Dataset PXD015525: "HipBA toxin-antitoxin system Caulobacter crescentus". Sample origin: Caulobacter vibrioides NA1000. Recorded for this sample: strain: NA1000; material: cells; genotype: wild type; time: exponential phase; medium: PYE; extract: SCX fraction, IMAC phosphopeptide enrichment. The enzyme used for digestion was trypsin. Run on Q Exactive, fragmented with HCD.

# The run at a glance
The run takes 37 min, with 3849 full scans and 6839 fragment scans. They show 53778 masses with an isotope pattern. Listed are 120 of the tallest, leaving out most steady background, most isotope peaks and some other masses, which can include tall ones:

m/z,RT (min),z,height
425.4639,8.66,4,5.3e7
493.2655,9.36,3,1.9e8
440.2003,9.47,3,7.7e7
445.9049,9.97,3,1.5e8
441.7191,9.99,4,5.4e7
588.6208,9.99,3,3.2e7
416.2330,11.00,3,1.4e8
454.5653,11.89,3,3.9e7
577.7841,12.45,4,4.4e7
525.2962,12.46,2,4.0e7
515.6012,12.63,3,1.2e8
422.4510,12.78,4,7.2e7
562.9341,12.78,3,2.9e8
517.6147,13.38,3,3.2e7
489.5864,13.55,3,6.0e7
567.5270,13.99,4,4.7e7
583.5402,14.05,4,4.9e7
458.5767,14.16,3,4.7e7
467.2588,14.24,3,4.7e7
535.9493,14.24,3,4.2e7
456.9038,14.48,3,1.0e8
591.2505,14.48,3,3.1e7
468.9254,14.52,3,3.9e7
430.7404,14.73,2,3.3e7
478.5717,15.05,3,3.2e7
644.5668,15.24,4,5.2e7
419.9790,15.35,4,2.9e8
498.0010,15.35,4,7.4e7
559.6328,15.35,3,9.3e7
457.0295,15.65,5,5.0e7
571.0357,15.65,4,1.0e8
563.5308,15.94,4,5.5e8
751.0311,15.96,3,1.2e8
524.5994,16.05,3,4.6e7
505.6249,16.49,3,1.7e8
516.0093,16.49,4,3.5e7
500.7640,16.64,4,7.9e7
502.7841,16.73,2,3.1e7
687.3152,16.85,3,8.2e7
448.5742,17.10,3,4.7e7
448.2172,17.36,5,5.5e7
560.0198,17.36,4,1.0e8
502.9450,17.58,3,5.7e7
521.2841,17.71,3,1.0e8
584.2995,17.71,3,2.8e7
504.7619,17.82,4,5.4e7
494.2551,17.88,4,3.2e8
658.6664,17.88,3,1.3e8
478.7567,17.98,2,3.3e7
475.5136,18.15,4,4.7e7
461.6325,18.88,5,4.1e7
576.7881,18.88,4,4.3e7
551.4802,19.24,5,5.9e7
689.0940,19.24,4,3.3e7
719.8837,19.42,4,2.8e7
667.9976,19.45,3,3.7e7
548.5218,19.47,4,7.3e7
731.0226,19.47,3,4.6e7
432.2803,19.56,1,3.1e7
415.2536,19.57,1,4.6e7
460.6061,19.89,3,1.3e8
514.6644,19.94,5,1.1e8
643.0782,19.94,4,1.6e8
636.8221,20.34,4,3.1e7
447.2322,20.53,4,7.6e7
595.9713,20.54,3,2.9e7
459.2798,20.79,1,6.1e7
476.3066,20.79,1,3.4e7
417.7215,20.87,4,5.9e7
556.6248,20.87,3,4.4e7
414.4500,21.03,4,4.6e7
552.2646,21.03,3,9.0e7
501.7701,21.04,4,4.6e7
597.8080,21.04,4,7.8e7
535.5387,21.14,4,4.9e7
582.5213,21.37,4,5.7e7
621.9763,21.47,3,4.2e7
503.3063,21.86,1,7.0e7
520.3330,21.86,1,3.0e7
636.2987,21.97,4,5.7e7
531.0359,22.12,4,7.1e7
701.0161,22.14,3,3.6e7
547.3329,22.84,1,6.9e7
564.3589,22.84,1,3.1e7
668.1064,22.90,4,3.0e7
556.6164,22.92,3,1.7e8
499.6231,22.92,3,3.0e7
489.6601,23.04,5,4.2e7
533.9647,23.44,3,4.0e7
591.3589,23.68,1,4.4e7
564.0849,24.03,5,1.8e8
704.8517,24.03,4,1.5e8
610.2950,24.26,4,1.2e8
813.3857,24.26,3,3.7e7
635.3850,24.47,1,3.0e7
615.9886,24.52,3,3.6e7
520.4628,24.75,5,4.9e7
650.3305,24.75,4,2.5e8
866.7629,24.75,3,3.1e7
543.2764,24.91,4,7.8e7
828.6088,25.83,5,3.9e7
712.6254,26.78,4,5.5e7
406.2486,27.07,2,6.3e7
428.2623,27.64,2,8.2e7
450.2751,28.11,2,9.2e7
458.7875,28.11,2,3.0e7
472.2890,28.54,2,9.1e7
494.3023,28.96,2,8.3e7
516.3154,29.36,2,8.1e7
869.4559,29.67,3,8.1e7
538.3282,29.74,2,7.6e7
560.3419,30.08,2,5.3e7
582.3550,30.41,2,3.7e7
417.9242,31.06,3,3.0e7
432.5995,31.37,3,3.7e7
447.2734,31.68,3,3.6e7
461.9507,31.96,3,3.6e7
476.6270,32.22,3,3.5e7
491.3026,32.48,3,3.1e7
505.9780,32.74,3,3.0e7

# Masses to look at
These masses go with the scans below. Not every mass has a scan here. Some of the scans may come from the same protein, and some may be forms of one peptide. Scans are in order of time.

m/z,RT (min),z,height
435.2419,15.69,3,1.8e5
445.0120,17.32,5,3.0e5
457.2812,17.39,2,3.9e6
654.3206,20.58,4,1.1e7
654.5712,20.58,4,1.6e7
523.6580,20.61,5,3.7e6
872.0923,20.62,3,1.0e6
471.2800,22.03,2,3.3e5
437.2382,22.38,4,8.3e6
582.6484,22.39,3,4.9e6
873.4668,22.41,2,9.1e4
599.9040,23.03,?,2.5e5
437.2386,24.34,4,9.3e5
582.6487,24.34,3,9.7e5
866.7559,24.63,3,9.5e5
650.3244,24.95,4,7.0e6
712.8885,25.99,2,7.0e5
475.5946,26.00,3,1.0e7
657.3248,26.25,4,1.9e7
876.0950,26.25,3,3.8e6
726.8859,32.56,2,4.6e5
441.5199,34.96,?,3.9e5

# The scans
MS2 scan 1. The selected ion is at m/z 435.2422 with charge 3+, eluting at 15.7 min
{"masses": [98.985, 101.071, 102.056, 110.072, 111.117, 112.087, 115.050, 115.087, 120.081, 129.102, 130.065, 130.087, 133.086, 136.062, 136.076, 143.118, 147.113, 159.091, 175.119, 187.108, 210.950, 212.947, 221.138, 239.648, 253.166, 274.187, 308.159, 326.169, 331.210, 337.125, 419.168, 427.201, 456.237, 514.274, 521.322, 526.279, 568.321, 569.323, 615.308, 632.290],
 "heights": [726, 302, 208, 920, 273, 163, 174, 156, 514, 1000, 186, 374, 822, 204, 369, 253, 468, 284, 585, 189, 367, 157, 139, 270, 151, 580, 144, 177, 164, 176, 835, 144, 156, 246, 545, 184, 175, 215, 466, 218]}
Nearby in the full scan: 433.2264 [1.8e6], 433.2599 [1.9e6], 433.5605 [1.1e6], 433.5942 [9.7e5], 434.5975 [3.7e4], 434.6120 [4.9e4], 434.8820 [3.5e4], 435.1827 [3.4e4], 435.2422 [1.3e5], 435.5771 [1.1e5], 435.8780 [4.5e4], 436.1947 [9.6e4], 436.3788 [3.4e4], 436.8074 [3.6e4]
Identified fragments:
175.119,y1 +R
274.187,y2 +V
615.308,y5 +PED
308.159,y5++
521.322,b5
253.166,b2-NH3
102.056,Imm-E
112.087,Imm-R-NH3
Possible peptides:
  IRPPGPAPEDVR, probability 0.90

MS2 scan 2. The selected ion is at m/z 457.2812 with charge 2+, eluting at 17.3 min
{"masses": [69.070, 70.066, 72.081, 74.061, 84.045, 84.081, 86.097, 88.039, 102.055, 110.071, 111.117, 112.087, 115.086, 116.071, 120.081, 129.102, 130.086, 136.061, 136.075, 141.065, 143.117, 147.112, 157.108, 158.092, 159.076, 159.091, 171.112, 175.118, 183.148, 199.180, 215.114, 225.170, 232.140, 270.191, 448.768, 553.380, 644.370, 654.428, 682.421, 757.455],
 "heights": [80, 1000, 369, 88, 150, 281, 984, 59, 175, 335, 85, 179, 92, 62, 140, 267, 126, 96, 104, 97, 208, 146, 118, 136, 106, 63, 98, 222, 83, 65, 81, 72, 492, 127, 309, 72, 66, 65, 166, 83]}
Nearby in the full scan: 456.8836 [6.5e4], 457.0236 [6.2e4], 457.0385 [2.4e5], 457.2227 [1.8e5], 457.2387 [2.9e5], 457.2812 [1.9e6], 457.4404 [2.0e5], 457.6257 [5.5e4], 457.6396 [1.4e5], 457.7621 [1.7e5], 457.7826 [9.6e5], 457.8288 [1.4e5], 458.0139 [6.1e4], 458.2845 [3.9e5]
Identified fragments:
175.118,y1 +R
232.140,y2 +G
644.370,y6
757.455,y7 +L
270.191,b2 +RL
553.380,b5 +IGL
682.421,b6 +E
157.108,y1-H2O
158.092,y1-NH3
215.114,y2-NH3
654.428,a6
448.768,parent-NH3++
84.045,Imm-E-H2O
86.097,Imm-L/I
102.055,Imm-E
112.087,Imm-R-NH3
Possible peptides:
  RLIGLEGR, probability 0.99

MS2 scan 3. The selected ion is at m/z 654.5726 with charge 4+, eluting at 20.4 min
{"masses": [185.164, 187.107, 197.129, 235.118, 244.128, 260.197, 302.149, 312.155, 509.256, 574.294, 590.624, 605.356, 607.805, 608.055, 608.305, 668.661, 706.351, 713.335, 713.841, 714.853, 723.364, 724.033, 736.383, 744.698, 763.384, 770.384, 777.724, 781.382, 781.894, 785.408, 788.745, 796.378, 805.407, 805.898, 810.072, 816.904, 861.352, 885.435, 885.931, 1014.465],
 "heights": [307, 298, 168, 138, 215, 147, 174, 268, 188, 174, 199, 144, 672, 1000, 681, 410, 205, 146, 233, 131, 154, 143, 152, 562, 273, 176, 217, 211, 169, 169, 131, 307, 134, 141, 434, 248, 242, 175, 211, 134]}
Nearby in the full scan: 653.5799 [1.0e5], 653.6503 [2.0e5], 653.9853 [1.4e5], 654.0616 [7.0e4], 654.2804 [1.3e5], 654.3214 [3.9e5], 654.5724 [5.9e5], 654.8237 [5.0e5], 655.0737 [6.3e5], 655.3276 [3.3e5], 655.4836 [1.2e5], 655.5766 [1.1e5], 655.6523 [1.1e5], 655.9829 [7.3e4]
Identified fragments:
763.384,y7
574.294,y10++ +VER
781.382,y14++
816.904,y15++ +A
885.435,y16++ +H
590.624,y16+++
668.661,y18+++ +PH
706.351,y19+++ +L
744.698,y20+++ +D
777.724,y21+++ +V
810.072,y22+++ +P
607.805,y22++++
312.155,int(PVD)
608.055,y22++++ 13C
608.305,y22++++ 13C2
885.931,y16++ 13C
Possible peptides:
  DAPVDLPHHAGELDVEREM(ox)AGLAR isolated at M+1, probability 0.90

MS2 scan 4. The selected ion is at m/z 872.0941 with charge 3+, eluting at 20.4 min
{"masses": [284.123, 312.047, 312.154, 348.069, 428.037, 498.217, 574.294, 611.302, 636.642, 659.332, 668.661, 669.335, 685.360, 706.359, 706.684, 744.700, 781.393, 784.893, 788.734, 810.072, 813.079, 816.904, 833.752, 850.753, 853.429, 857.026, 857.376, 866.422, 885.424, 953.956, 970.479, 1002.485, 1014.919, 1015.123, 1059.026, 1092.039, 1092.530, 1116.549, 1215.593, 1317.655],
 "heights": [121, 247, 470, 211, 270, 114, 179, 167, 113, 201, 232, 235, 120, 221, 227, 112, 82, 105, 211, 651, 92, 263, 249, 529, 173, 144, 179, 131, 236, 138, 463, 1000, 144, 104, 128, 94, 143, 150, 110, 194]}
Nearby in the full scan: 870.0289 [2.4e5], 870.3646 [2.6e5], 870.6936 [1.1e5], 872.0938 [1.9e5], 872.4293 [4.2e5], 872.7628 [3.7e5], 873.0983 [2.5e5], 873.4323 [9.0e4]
Identified fragments:
574.294,y10++
781.393,y14++
816.904,y15++ +A
885.424,y16++ +H
953.956,y17++ +H
1002.485,y18++ +P
1059.026,y19++ +L
1116.549,y20++ +D
810.072,y22+++ +PV
833.752,y23+++ +A
284.123,b3 +DAP
498.217,b5 +VD
611.302,b6 +L
853.429,y16-CH4SO++
1092.530,b11-H2O
850.753,parent-CH4SO+++
866.422,parent-NH3+++
312.154,int(PVD)
Possible peptides:
  DAPVDLPHHAGELDVEREM(ox)AGLAR, probability 0.90

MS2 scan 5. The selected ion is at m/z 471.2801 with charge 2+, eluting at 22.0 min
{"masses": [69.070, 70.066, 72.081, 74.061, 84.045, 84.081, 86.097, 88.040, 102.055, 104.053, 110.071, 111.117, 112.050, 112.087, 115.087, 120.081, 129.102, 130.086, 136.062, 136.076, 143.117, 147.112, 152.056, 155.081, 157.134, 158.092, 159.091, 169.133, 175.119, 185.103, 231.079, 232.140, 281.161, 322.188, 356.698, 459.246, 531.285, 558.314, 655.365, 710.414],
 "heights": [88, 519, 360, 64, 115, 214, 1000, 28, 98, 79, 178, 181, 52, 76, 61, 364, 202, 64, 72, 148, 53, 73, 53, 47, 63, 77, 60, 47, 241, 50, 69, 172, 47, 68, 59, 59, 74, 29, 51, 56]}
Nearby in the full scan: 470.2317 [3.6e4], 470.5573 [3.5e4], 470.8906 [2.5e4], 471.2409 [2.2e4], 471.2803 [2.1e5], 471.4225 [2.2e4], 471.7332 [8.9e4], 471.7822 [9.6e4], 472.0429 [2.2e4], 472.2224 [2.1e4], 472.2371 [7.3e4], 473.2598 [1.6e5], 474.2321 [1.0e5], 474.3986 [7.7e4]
Against scan 2, this peptide measures about 28.00 Da heavier. The peaks in common include scan 2's y1 and y2. Moved by the same mass: that scan's b6 to 710.414.
Identified fragments:
175.119,y1 +R
232.140,y2 +G
531.285,y5 +GLE
185.103,b1 +(fo)-R
710.414,b6
158.092,y1-NH3
281.161,b2-NH3
84.045,Imm-E-H2O
86.097,Imm-L/I
102.055,Imm-E
112.087,Imm-R-NH3
Possible peptides:
  (fo)-RLIGLEGR, probability 0.80
  something unlisted, probability 0.20

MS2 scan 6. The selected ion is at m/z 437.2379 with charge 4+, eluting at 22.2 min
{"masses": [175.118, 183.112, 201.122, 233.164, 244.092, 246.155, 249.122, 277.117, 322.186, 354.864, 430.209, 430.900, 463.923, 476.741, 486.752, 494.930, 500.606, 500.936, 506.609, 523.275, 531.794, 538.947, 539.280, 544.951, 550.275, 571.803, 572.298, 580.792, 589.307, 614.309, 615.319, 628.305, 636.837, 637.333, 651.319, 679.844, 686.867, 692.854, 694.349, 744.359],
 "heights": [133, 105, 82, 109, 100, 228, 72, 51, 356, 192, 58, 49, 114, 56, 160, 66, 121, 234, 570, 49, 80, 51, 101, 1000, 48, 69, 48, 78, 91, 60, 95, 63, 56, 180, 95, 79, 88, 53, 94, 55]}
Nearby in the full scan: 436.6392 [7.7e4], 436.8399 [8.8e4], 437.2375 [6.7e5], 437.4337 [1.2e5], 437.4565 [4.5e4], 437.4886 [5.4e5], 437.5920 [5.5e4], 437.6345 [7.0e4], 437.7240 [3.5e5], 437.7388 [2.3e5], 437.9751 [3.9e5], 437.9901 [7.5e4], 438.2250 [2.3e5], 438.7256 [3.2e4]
Identified fragments:
175.118,y1 +R
246.155,y2 +A
531.794,y8++
354.864,y8+++
589.307,y9++ +D
430.900,y10+++ +L
463.923,y11+++ +V
506.609,y12+++ +Q
544.951,y13+++ +D
636.837,b10++
523.275,y8-NH3++
580.792,y9-NH3++
637.333,y10-NH3++
686.867,y11-NH3++
201.122,a2
244.092,int(DQ)
Possible peptides:
  LDQVLDRFREVEAR, probability 0.99

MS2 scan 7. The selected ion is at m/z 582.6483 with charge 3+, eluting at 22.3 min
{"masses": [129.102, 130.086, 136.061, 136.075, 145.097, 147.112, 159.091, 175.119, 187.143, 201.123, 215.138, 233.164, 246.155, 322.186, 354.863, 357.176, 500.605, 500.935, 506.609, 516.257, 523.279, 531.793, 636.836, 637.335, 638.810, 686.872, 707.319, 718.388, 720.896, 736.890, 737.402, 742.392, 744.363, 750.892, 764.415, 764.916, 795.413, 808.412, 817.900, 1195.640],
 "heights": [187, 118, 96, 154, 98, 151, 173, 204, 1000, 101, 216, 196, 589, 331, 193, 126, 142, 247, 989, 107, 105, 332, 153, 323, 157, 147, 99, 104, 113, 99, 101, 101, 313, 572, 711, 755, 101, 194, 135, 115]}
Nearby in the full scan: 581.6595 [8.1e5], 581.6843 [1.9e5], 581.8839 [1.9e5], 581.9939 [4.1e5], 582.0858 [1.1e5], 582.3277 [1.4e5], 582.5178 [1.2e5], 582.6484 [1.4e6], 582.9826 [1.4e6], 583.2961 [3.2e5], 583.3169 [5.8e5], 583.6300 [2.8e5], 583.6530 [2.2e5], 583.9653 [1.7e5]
Same neutral mass as scan 6, at another charge and at about the same time. The peaks in common include that scan's b10++, y1, y2, y8++ and y12+++.
Identified fragments:
175.119,y1 +R
246.155,y2 +A
531.793,y8++
506.609,y12+++
357.176,b3 +LDQ
636.836,b10++
750.892,b12++ +VE
523.279,y8-NH3++
637.335,y10-NH3++
686.872,y11-NH3++
808.412,y13-NH3++
201.123,a2
Possible peptides:
  LDQVLDRFREVEAR, probability 0.90

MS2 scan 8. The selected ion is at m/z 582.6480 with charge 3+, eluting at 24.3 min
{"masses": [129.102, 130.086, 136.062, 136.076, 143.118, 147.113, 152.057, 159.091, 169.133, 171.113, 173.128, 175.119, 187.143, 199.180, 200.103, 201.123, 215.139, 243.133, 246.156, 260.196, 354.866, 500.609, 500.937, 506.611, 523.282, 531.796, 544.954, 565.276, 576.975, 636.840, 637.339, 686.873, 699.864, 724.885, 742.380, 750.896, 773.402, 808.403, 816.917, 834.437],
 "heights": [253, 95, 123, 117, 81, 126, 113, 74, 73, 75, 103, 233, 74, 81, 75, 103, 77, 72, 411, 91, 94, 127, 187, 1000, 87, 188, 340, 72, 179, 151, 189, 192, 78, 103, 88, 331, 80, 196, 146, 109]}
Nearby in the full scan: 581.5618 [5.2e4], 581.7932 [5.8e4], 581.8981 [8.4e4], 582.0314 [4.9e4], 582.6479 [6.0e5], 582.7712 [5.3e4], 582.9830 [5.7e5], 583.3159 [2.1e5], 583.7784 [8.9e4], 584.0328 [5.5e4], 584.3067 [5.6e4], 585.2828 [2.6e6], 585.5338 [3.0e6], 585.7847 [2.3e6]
The same neutral mass as scan 6, in a different charge state, but 2 min later. Recurring here: scan 6's b10++, y1, y2, y8++, y12+++ and y13+++.
Identified fragments:
175.119,y1 +R
246.156,y2 +A
531.796,y8++
506.611,y12+++
544.954,y13+++ +D
636.840,b10++
750.896,b12++ +VE
742.380,y6-NH3
523.282,y8-NH3++
637.339,y10-NH3++
686.873,y11-NH3++
201.123,a2
576.975,parent-NH3+++
Possible peptides:
  LDQVLDRFREVEAR, probability 0.90

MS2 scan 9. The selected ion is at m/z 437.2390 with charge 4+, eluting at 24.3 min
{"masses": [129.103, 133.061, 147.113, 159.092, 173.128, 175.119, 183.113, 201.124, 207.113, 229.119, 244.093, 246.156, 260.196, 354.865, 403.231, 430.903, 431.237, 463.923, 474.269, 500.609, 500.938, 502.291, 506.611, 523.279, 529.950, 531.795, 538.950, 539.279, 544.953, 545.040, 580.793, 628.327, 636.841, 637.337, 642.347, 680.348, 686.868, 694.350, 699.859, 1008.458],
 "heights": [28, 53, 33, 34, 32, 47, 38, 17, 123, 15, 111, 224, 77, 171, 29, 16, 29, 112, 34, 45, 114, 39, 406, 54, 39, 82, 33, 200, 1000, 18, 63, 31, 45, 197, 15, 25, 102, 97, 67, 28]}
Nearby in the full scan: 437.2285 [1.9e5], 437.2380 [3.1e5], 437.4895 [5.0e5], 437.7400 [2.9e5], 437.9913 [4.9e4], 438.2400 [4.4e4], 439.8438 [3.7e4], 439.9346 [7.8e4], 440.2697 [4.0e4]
The same neutral mass as scan 7, at another charge, but 2 min later. Shared peaks include that scan's b10++, y1, y2, y8++ and y12+++.
Identified fragments:
175.119,y1 +R
246.156,y2 +A
474.269,y4 +VE
531.795,y8++
354.865,y8+++
430.903,y10+++ +LD
463.923,y11+++ +V
506.611,y12+++ +Q
544.953,y13+++ +D
229.119,b2 +LD
636.841,b10++
500.938,b12+++ +VE
523.279,y8-NH3++
580.793,y9-NH3++
637.337,y10-NH3++
686.868,y11-NH3++
628.327,b10-NH3++
201.124,a2
244.093,int(DQ)
Possible peptides:
  LDQVLDRFREVEAR, probability 0.98

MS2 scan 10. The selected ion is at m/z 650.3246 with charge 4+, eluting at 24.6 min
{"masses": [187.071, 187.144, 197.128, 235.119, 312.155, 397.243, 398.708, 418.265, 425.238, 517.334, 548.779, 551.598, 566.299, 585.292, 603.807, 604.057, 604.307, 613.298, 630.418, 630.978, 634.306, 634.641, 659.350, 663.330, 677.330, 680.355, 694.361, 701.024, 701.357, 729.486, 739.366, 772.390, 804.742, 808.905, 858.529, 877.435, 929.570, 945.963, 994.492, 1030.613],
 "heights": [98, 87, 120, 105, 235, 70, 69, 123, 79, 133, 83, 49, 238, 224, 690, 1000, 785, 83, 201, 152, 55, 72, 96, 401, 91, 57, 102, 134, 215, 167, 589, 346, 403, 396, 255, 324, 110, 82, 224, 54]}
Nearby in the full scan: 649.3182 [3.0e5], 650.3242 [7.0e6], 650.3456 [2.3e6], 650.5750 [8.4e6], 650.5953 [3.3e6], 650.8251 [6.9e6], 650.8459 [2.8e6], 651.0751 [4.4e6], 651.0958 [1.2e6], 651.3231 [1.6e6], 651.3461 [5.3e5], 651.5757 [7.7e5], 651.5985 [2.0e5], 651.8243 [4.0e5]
Against scan 4, the neutral mass is about 15.99 Da lighter. Moved by the same mass, divided by the ion's charge: scan 4's y10++ to 566.299, y15++ to 808.905, y16++ to 877.435, y17++ to 945.963, y18++ to 994.492.
Identified fragments:
566.299,y10++
680.355,y12++ +LD
808.905,y15++ +AGE
877.435,y16++ +H
585.292,y16+++
945.963,y17++ +H
630.978,y17+++
994.492,y18++ +P
663.330,y18+++
701.024,y19+++ +L
739.366,y20+++ +D
772.390,y21+++ +V
804.742,y22+++ +P
603.807,y22++++
187.071,b2 +DA
197.128,int(PV)
235.119,int(PH)
312.155,int(PVD)
425.238,int(PVDL)
659.350,int(PVDLPH)
604.057,y22++++ 13C
604.307,y22++++ 13C2
701.357,y19+++ 13C
Possible peptides:
  DAPVDLPHHAGELDVEREMAGLAR, probability 0.90

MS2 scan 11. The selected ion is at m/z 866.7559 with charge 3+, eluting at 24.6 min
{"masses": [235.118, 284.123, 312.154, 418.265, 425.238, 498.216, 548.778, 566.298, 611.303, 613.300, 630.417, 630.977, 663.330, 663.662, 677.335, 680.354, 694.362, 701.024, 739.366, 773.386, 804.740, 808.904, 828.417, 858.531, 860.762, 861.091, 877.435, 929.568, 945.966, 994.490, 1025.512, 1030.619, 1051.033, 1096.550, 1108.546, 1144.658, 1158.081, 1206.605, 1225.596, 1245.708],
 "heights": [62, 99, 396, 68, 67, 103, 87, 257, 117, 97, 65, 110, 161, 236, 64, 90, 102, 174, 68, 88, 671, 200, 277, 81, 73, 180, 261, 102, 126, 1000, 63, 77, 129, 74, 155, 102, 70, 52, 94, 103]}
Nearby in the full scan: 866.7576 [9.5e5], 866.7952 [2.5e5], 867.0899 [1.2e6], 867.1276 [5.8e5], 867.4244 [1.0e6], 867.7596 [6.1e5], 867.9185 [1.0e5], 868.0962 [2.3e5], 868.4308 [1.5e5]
Same neutral mass as scan 10, in a different charge state and at about the same time. Recurring here: that scan's y10++, y12++, y15++, y16++, y17++, y18++ and y22+++.
Identified fragments:
566.298,y10++
680.354,y12++ +LD
773.386,y14++ +GE
808.904,y15++ +A
877.435,y16++ +H
945.966,y17++ +H
994.490,y18++ +P
1051.033,y19++ +L
1108.546,y20++ +D
1158.081,y21++ +V
1206.605,y22++ +P
804.740,y22+++
828.417,y23+++ +A
284.123,b3 +DAP
498.216,b5 +VD
611.303,b6 +L
860.762,parent-H2O+++
861.091,parent-NH3+++
235.118,int(PH)
312.154,int(PVD)
425.238,int(PVDL)
Possible peptides:
  DAPVDLPHHAGELDVEREMAGLAR, probability 0.90
Apparently also in the isolation window: TIHRDAPSFAEQTNTAEVLVTGIK (3+), giving y4 418.265, y6 630.417, b6 694.362, y8 858.531, y9 929.568, b9 1025.512, y10 1030.619, b10 1096.550, y11 1144.658, b11 1225.596, y12 1245.708

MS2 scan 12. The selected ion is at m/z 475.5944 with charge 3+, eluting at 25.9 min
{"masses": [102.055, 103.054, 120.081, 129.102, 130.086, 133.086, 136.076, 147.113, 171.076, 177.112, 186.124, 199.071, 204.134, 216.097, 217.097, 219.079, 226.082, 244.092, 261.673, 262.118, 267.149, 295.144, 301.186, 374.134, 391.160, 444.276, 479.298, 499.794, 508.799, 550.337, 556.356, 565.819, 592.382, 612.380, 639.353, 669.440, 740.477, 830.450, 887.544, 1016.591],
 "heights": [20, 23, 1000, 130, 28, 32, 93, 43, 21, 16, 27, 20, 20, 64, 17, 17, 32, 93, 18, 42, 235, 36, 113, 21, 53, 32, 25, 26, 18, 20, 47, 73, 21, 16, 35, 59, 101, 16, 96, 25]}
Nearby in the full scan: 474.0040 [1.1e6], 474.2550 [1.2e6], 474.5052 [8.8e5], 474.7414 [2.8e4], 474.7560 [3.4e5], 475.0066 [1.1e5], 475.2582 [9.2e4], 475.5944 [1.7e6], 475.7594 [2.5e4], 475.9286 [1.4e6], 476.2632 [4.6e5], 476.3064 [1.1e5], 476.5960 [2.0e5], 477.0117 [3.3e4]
Identified fragments:
147.113,y1 +K
204.134,y2 +G
301.186,y3 +P
556.356,y5 +RV
669.440,y6 +I
740.477,y7 +A
887.544,y8 +F
444.276,y8++
1016.591,y9 +E
508.799,y9++
565.819,y10++ +N
639.353,y11++ +F
295.144,b2 +FF
129.102,y1-H2O
130.086,y1-NH3
186.124,y2-H2O
499.794,y9-H2O++
267.149,a2
216.097,int(NE-CO)
226.082,int(NE-H2O)
244.092,int(NE)
262.118,int(FN)
391.160,int(FNE)
102.055,Imm-E
120.081,Imm-F
Possible peptides:
  FFNEFAIRVPGK, probability 0.99

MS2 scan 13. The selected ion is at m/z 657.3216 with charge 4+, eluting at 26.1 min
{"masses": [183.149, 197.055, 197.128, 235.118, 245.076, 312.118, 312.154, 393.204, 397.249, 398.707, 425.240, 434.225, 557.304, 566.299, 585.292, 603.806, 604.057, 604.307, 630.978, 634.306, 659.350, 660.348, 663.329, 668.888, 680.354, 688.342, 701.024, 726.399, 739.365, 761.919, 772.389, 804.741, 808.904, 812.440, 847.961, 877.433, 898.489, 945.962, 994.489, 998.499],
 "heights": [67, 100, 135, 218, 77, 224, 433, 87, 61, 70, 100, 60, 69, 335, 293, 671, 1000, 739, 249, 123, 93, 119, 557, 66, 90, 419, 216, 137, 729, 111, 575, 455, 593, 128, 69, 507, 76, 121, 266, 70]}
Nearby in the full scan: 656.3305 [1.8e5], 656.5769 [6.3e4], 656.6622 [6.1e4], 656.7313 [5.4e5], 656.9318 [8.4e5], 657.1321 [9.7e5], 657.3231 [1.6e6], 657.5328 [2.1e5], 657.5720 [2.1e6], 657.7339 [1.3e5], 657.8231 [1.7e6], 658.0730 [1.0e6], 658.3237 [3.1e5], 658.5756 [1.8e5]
Identified fragments:
566.299,y10++
680.354,y12++ +LD
808.904,y15++ +AGE
877.433,y16++ +H
585.292,y16+++
945.962,y17++ +H
630.978,y17+++
994.489,y18++ +P
663.329,y18+++
701.024,y19+++ +L
739.365,y20+++ +D
772.389,y21+++ +V
804.741,y22+++ +P
603.806,y22++++
312.118,b3 +(fo)-DAP
197.055,b2-H2O
197.128,int(PV)
235.118,int(PH)
312.154,int(PVD)
425.240,int(PVDL)
659.350,int(PVDLPH)
604.057,y22++++ 13C
604.307,y22++++ 13C2
Possible peptides:
  (fo)-DAPVDLPHHAGELDVEREMAGLAR, probability 0.30
  something unlisted, probability 0.70

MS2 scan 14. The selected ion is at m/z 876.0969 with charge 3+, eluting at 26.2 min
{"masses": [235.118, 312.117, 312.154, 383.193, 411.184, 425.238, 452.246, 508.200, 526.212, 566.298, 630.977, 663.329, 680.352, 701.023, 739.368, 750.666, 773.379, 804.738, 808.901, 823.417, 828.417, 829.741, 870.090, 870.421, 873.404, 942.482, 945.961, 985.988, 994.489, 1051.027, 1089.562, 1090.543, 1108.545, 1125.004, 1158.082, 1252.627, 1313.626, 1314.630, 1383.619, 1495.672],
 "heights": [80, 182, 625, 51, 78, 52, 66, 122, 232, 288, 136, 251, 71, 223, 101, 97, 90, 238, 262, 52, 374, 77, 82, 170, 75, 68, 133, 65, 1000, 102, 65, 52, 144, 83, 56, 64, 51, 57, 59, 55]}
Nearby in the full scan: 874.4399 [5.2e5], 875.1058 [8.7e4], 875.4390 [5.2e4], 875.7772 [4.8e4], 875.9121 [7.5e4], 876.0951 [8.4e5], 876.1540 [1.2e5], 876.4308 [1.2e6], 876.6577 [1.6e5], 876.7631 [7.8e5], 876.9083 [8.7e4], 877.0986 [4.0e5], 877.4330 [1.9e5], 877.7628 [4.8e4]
Identified fragments:
452.246,y8++
566.298,y10++ +VE
680.352,y12++ +LD
773.379,y14++ +GE
808.901,y15++ +A
945.961,y17++ +HH
994.489,y18++ +P
1051.027,y19++ +L
1108.545,y20++ +D
1158.082,y21++ +V
804.738,y22+++ +P
828.417,y23+++ +A
312.117,b3 +(fo)-DAP
411.184,b4 +V
526.212,b5 +D
873.404,b8 +LPH
1495.672,b14
508.200,b5-H2O
383.193,a4
870.090,parent-H2O+++
870.421,parent-NH3+++
1313.626,parent++
235.118,int(PH)
312.154,int(PVD)
425.238,int(PVDL)
Possible peptides:
  (fo)-DAPVDLPHHAGELDVEREMAGLAR, probability 0.40
  something unlisted, probability 0.60

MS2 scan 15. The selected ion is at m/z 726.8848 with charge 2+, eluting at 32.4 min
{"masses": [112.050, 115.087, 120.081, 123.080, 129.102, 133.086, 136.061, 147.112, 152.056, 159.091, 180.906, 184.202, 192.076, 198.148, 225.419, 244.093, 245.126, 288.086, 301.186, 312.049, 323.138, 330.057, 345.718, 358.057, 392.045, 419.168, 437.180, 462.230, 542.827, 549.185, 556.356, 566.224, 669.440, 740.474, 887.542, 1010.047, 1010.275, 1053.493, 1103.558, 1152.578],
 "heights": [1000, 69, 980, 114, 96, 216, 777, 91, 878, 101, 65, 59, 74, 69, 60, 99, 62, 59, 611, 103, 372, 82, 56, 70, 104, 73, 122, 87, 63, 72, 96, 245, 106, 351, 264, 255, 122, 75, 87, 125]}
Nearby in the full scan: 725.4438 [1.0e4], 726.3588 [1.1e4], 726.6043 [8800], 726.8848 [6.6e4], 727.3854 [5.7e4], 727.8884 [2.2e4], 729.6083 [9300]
Relative to scan 12, the neutral mass is about 27.99 Da heavier. Recurring here: that scan's y1, y3, y5, y6, y7 and y8. Moved by the same mass: that scan's b2 to 323.138.
Identified fragments:
147.112,y1 +K
301.186,y3 +PG
556.356,y5 +RV
669.440,y6 +I
740.474,y7 +A
887.542,y8 +F
323.138,b2 +(fo)-FF
437.180,b3 +N
566.224,b4 +E
1152.578,b9
129.102,y1-H2O
419.168,b3-H2O
244.093,int(NE)
120.081,Imm-F
Possible peptides:
  (fo)-FFNEFAIRVPGK, probability 0.85
  something unlisted, probability 0.15

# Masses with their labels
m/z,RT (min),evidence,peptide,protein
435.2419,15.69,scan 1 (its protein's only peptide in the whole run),IRPPGPAPEDVR,Sphingosine kinase/diacylglycerol kinase-related protein (A0A0H3C600) (rests on one peptide)
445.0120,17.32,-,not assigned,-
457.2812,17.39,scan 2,RLIGLEGR,rpoD
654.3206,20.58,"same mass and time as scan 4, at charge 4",DAPVDLPHHAGELDVEREM(ox)AGLAR,gcvPA
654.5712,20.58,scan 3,DAPVDLPHHAGELDVEREM(ox)AGLAR isolated at M+1,gcvPA
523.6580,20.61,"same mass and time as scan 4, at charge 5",DAPVDLPHHAGELDVEREM(ox)AGLAR,gcvPA
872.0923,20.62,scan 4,DAPVDLPHHAGELDVEREM(ox)AGLAR,gcvPA
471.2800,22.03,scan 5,(fo)-RLIGLEGR (uncertain),"rpoD, if the peptide is right"
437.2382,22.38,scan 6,LDQVLDRFREVEAR,prfA
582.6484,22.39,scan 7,LDQVLDRFREVEAR,prfA
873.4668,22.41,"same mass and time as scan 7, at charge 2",LDQVLDRFREVEAR,prfA
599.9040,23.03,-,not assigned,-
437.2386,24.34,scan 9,LDQVLDRFREVEAR,prfA
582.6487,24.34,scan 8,LDQVLDRFREVEAR,prfA
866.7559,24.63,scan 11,DAPVDLPHHAGELDVEREMAGLAR,gcvPA
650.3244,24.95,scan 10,DAPVDLPHHAGELDVEREMAGLAR,gcvPA
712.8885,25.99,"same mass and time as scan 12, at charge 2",FFNEFAIRVPGK,gcvPA
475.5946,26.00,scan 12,FFNEFAIRVPGK,gcvPA
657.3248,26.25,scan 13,(fo)-DAPVDLPHHAGELDVEREMAGLAR (only a guess),"gcvPA, if the peptide is right"
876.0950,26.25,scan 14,(fo)-DAPVDLPHHAGELDVEREMAGLAR (only a guess),"gcvPA, if the peptide is right"
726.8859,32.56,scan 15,(fo)-FFNEFAIRVPGK,gcvPA
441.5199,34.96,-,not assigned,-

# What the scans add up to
- Scans 3, 4, 10, 11, 12 and 15: 2 peptides of Probable glycine dehydrogenase (decarboxylating) subunit 1 (gcvPA, B8H4V4). These scans cover residues 37-60 and 379-390 of its 448 residues. Scans 13 and 14 may belong here too.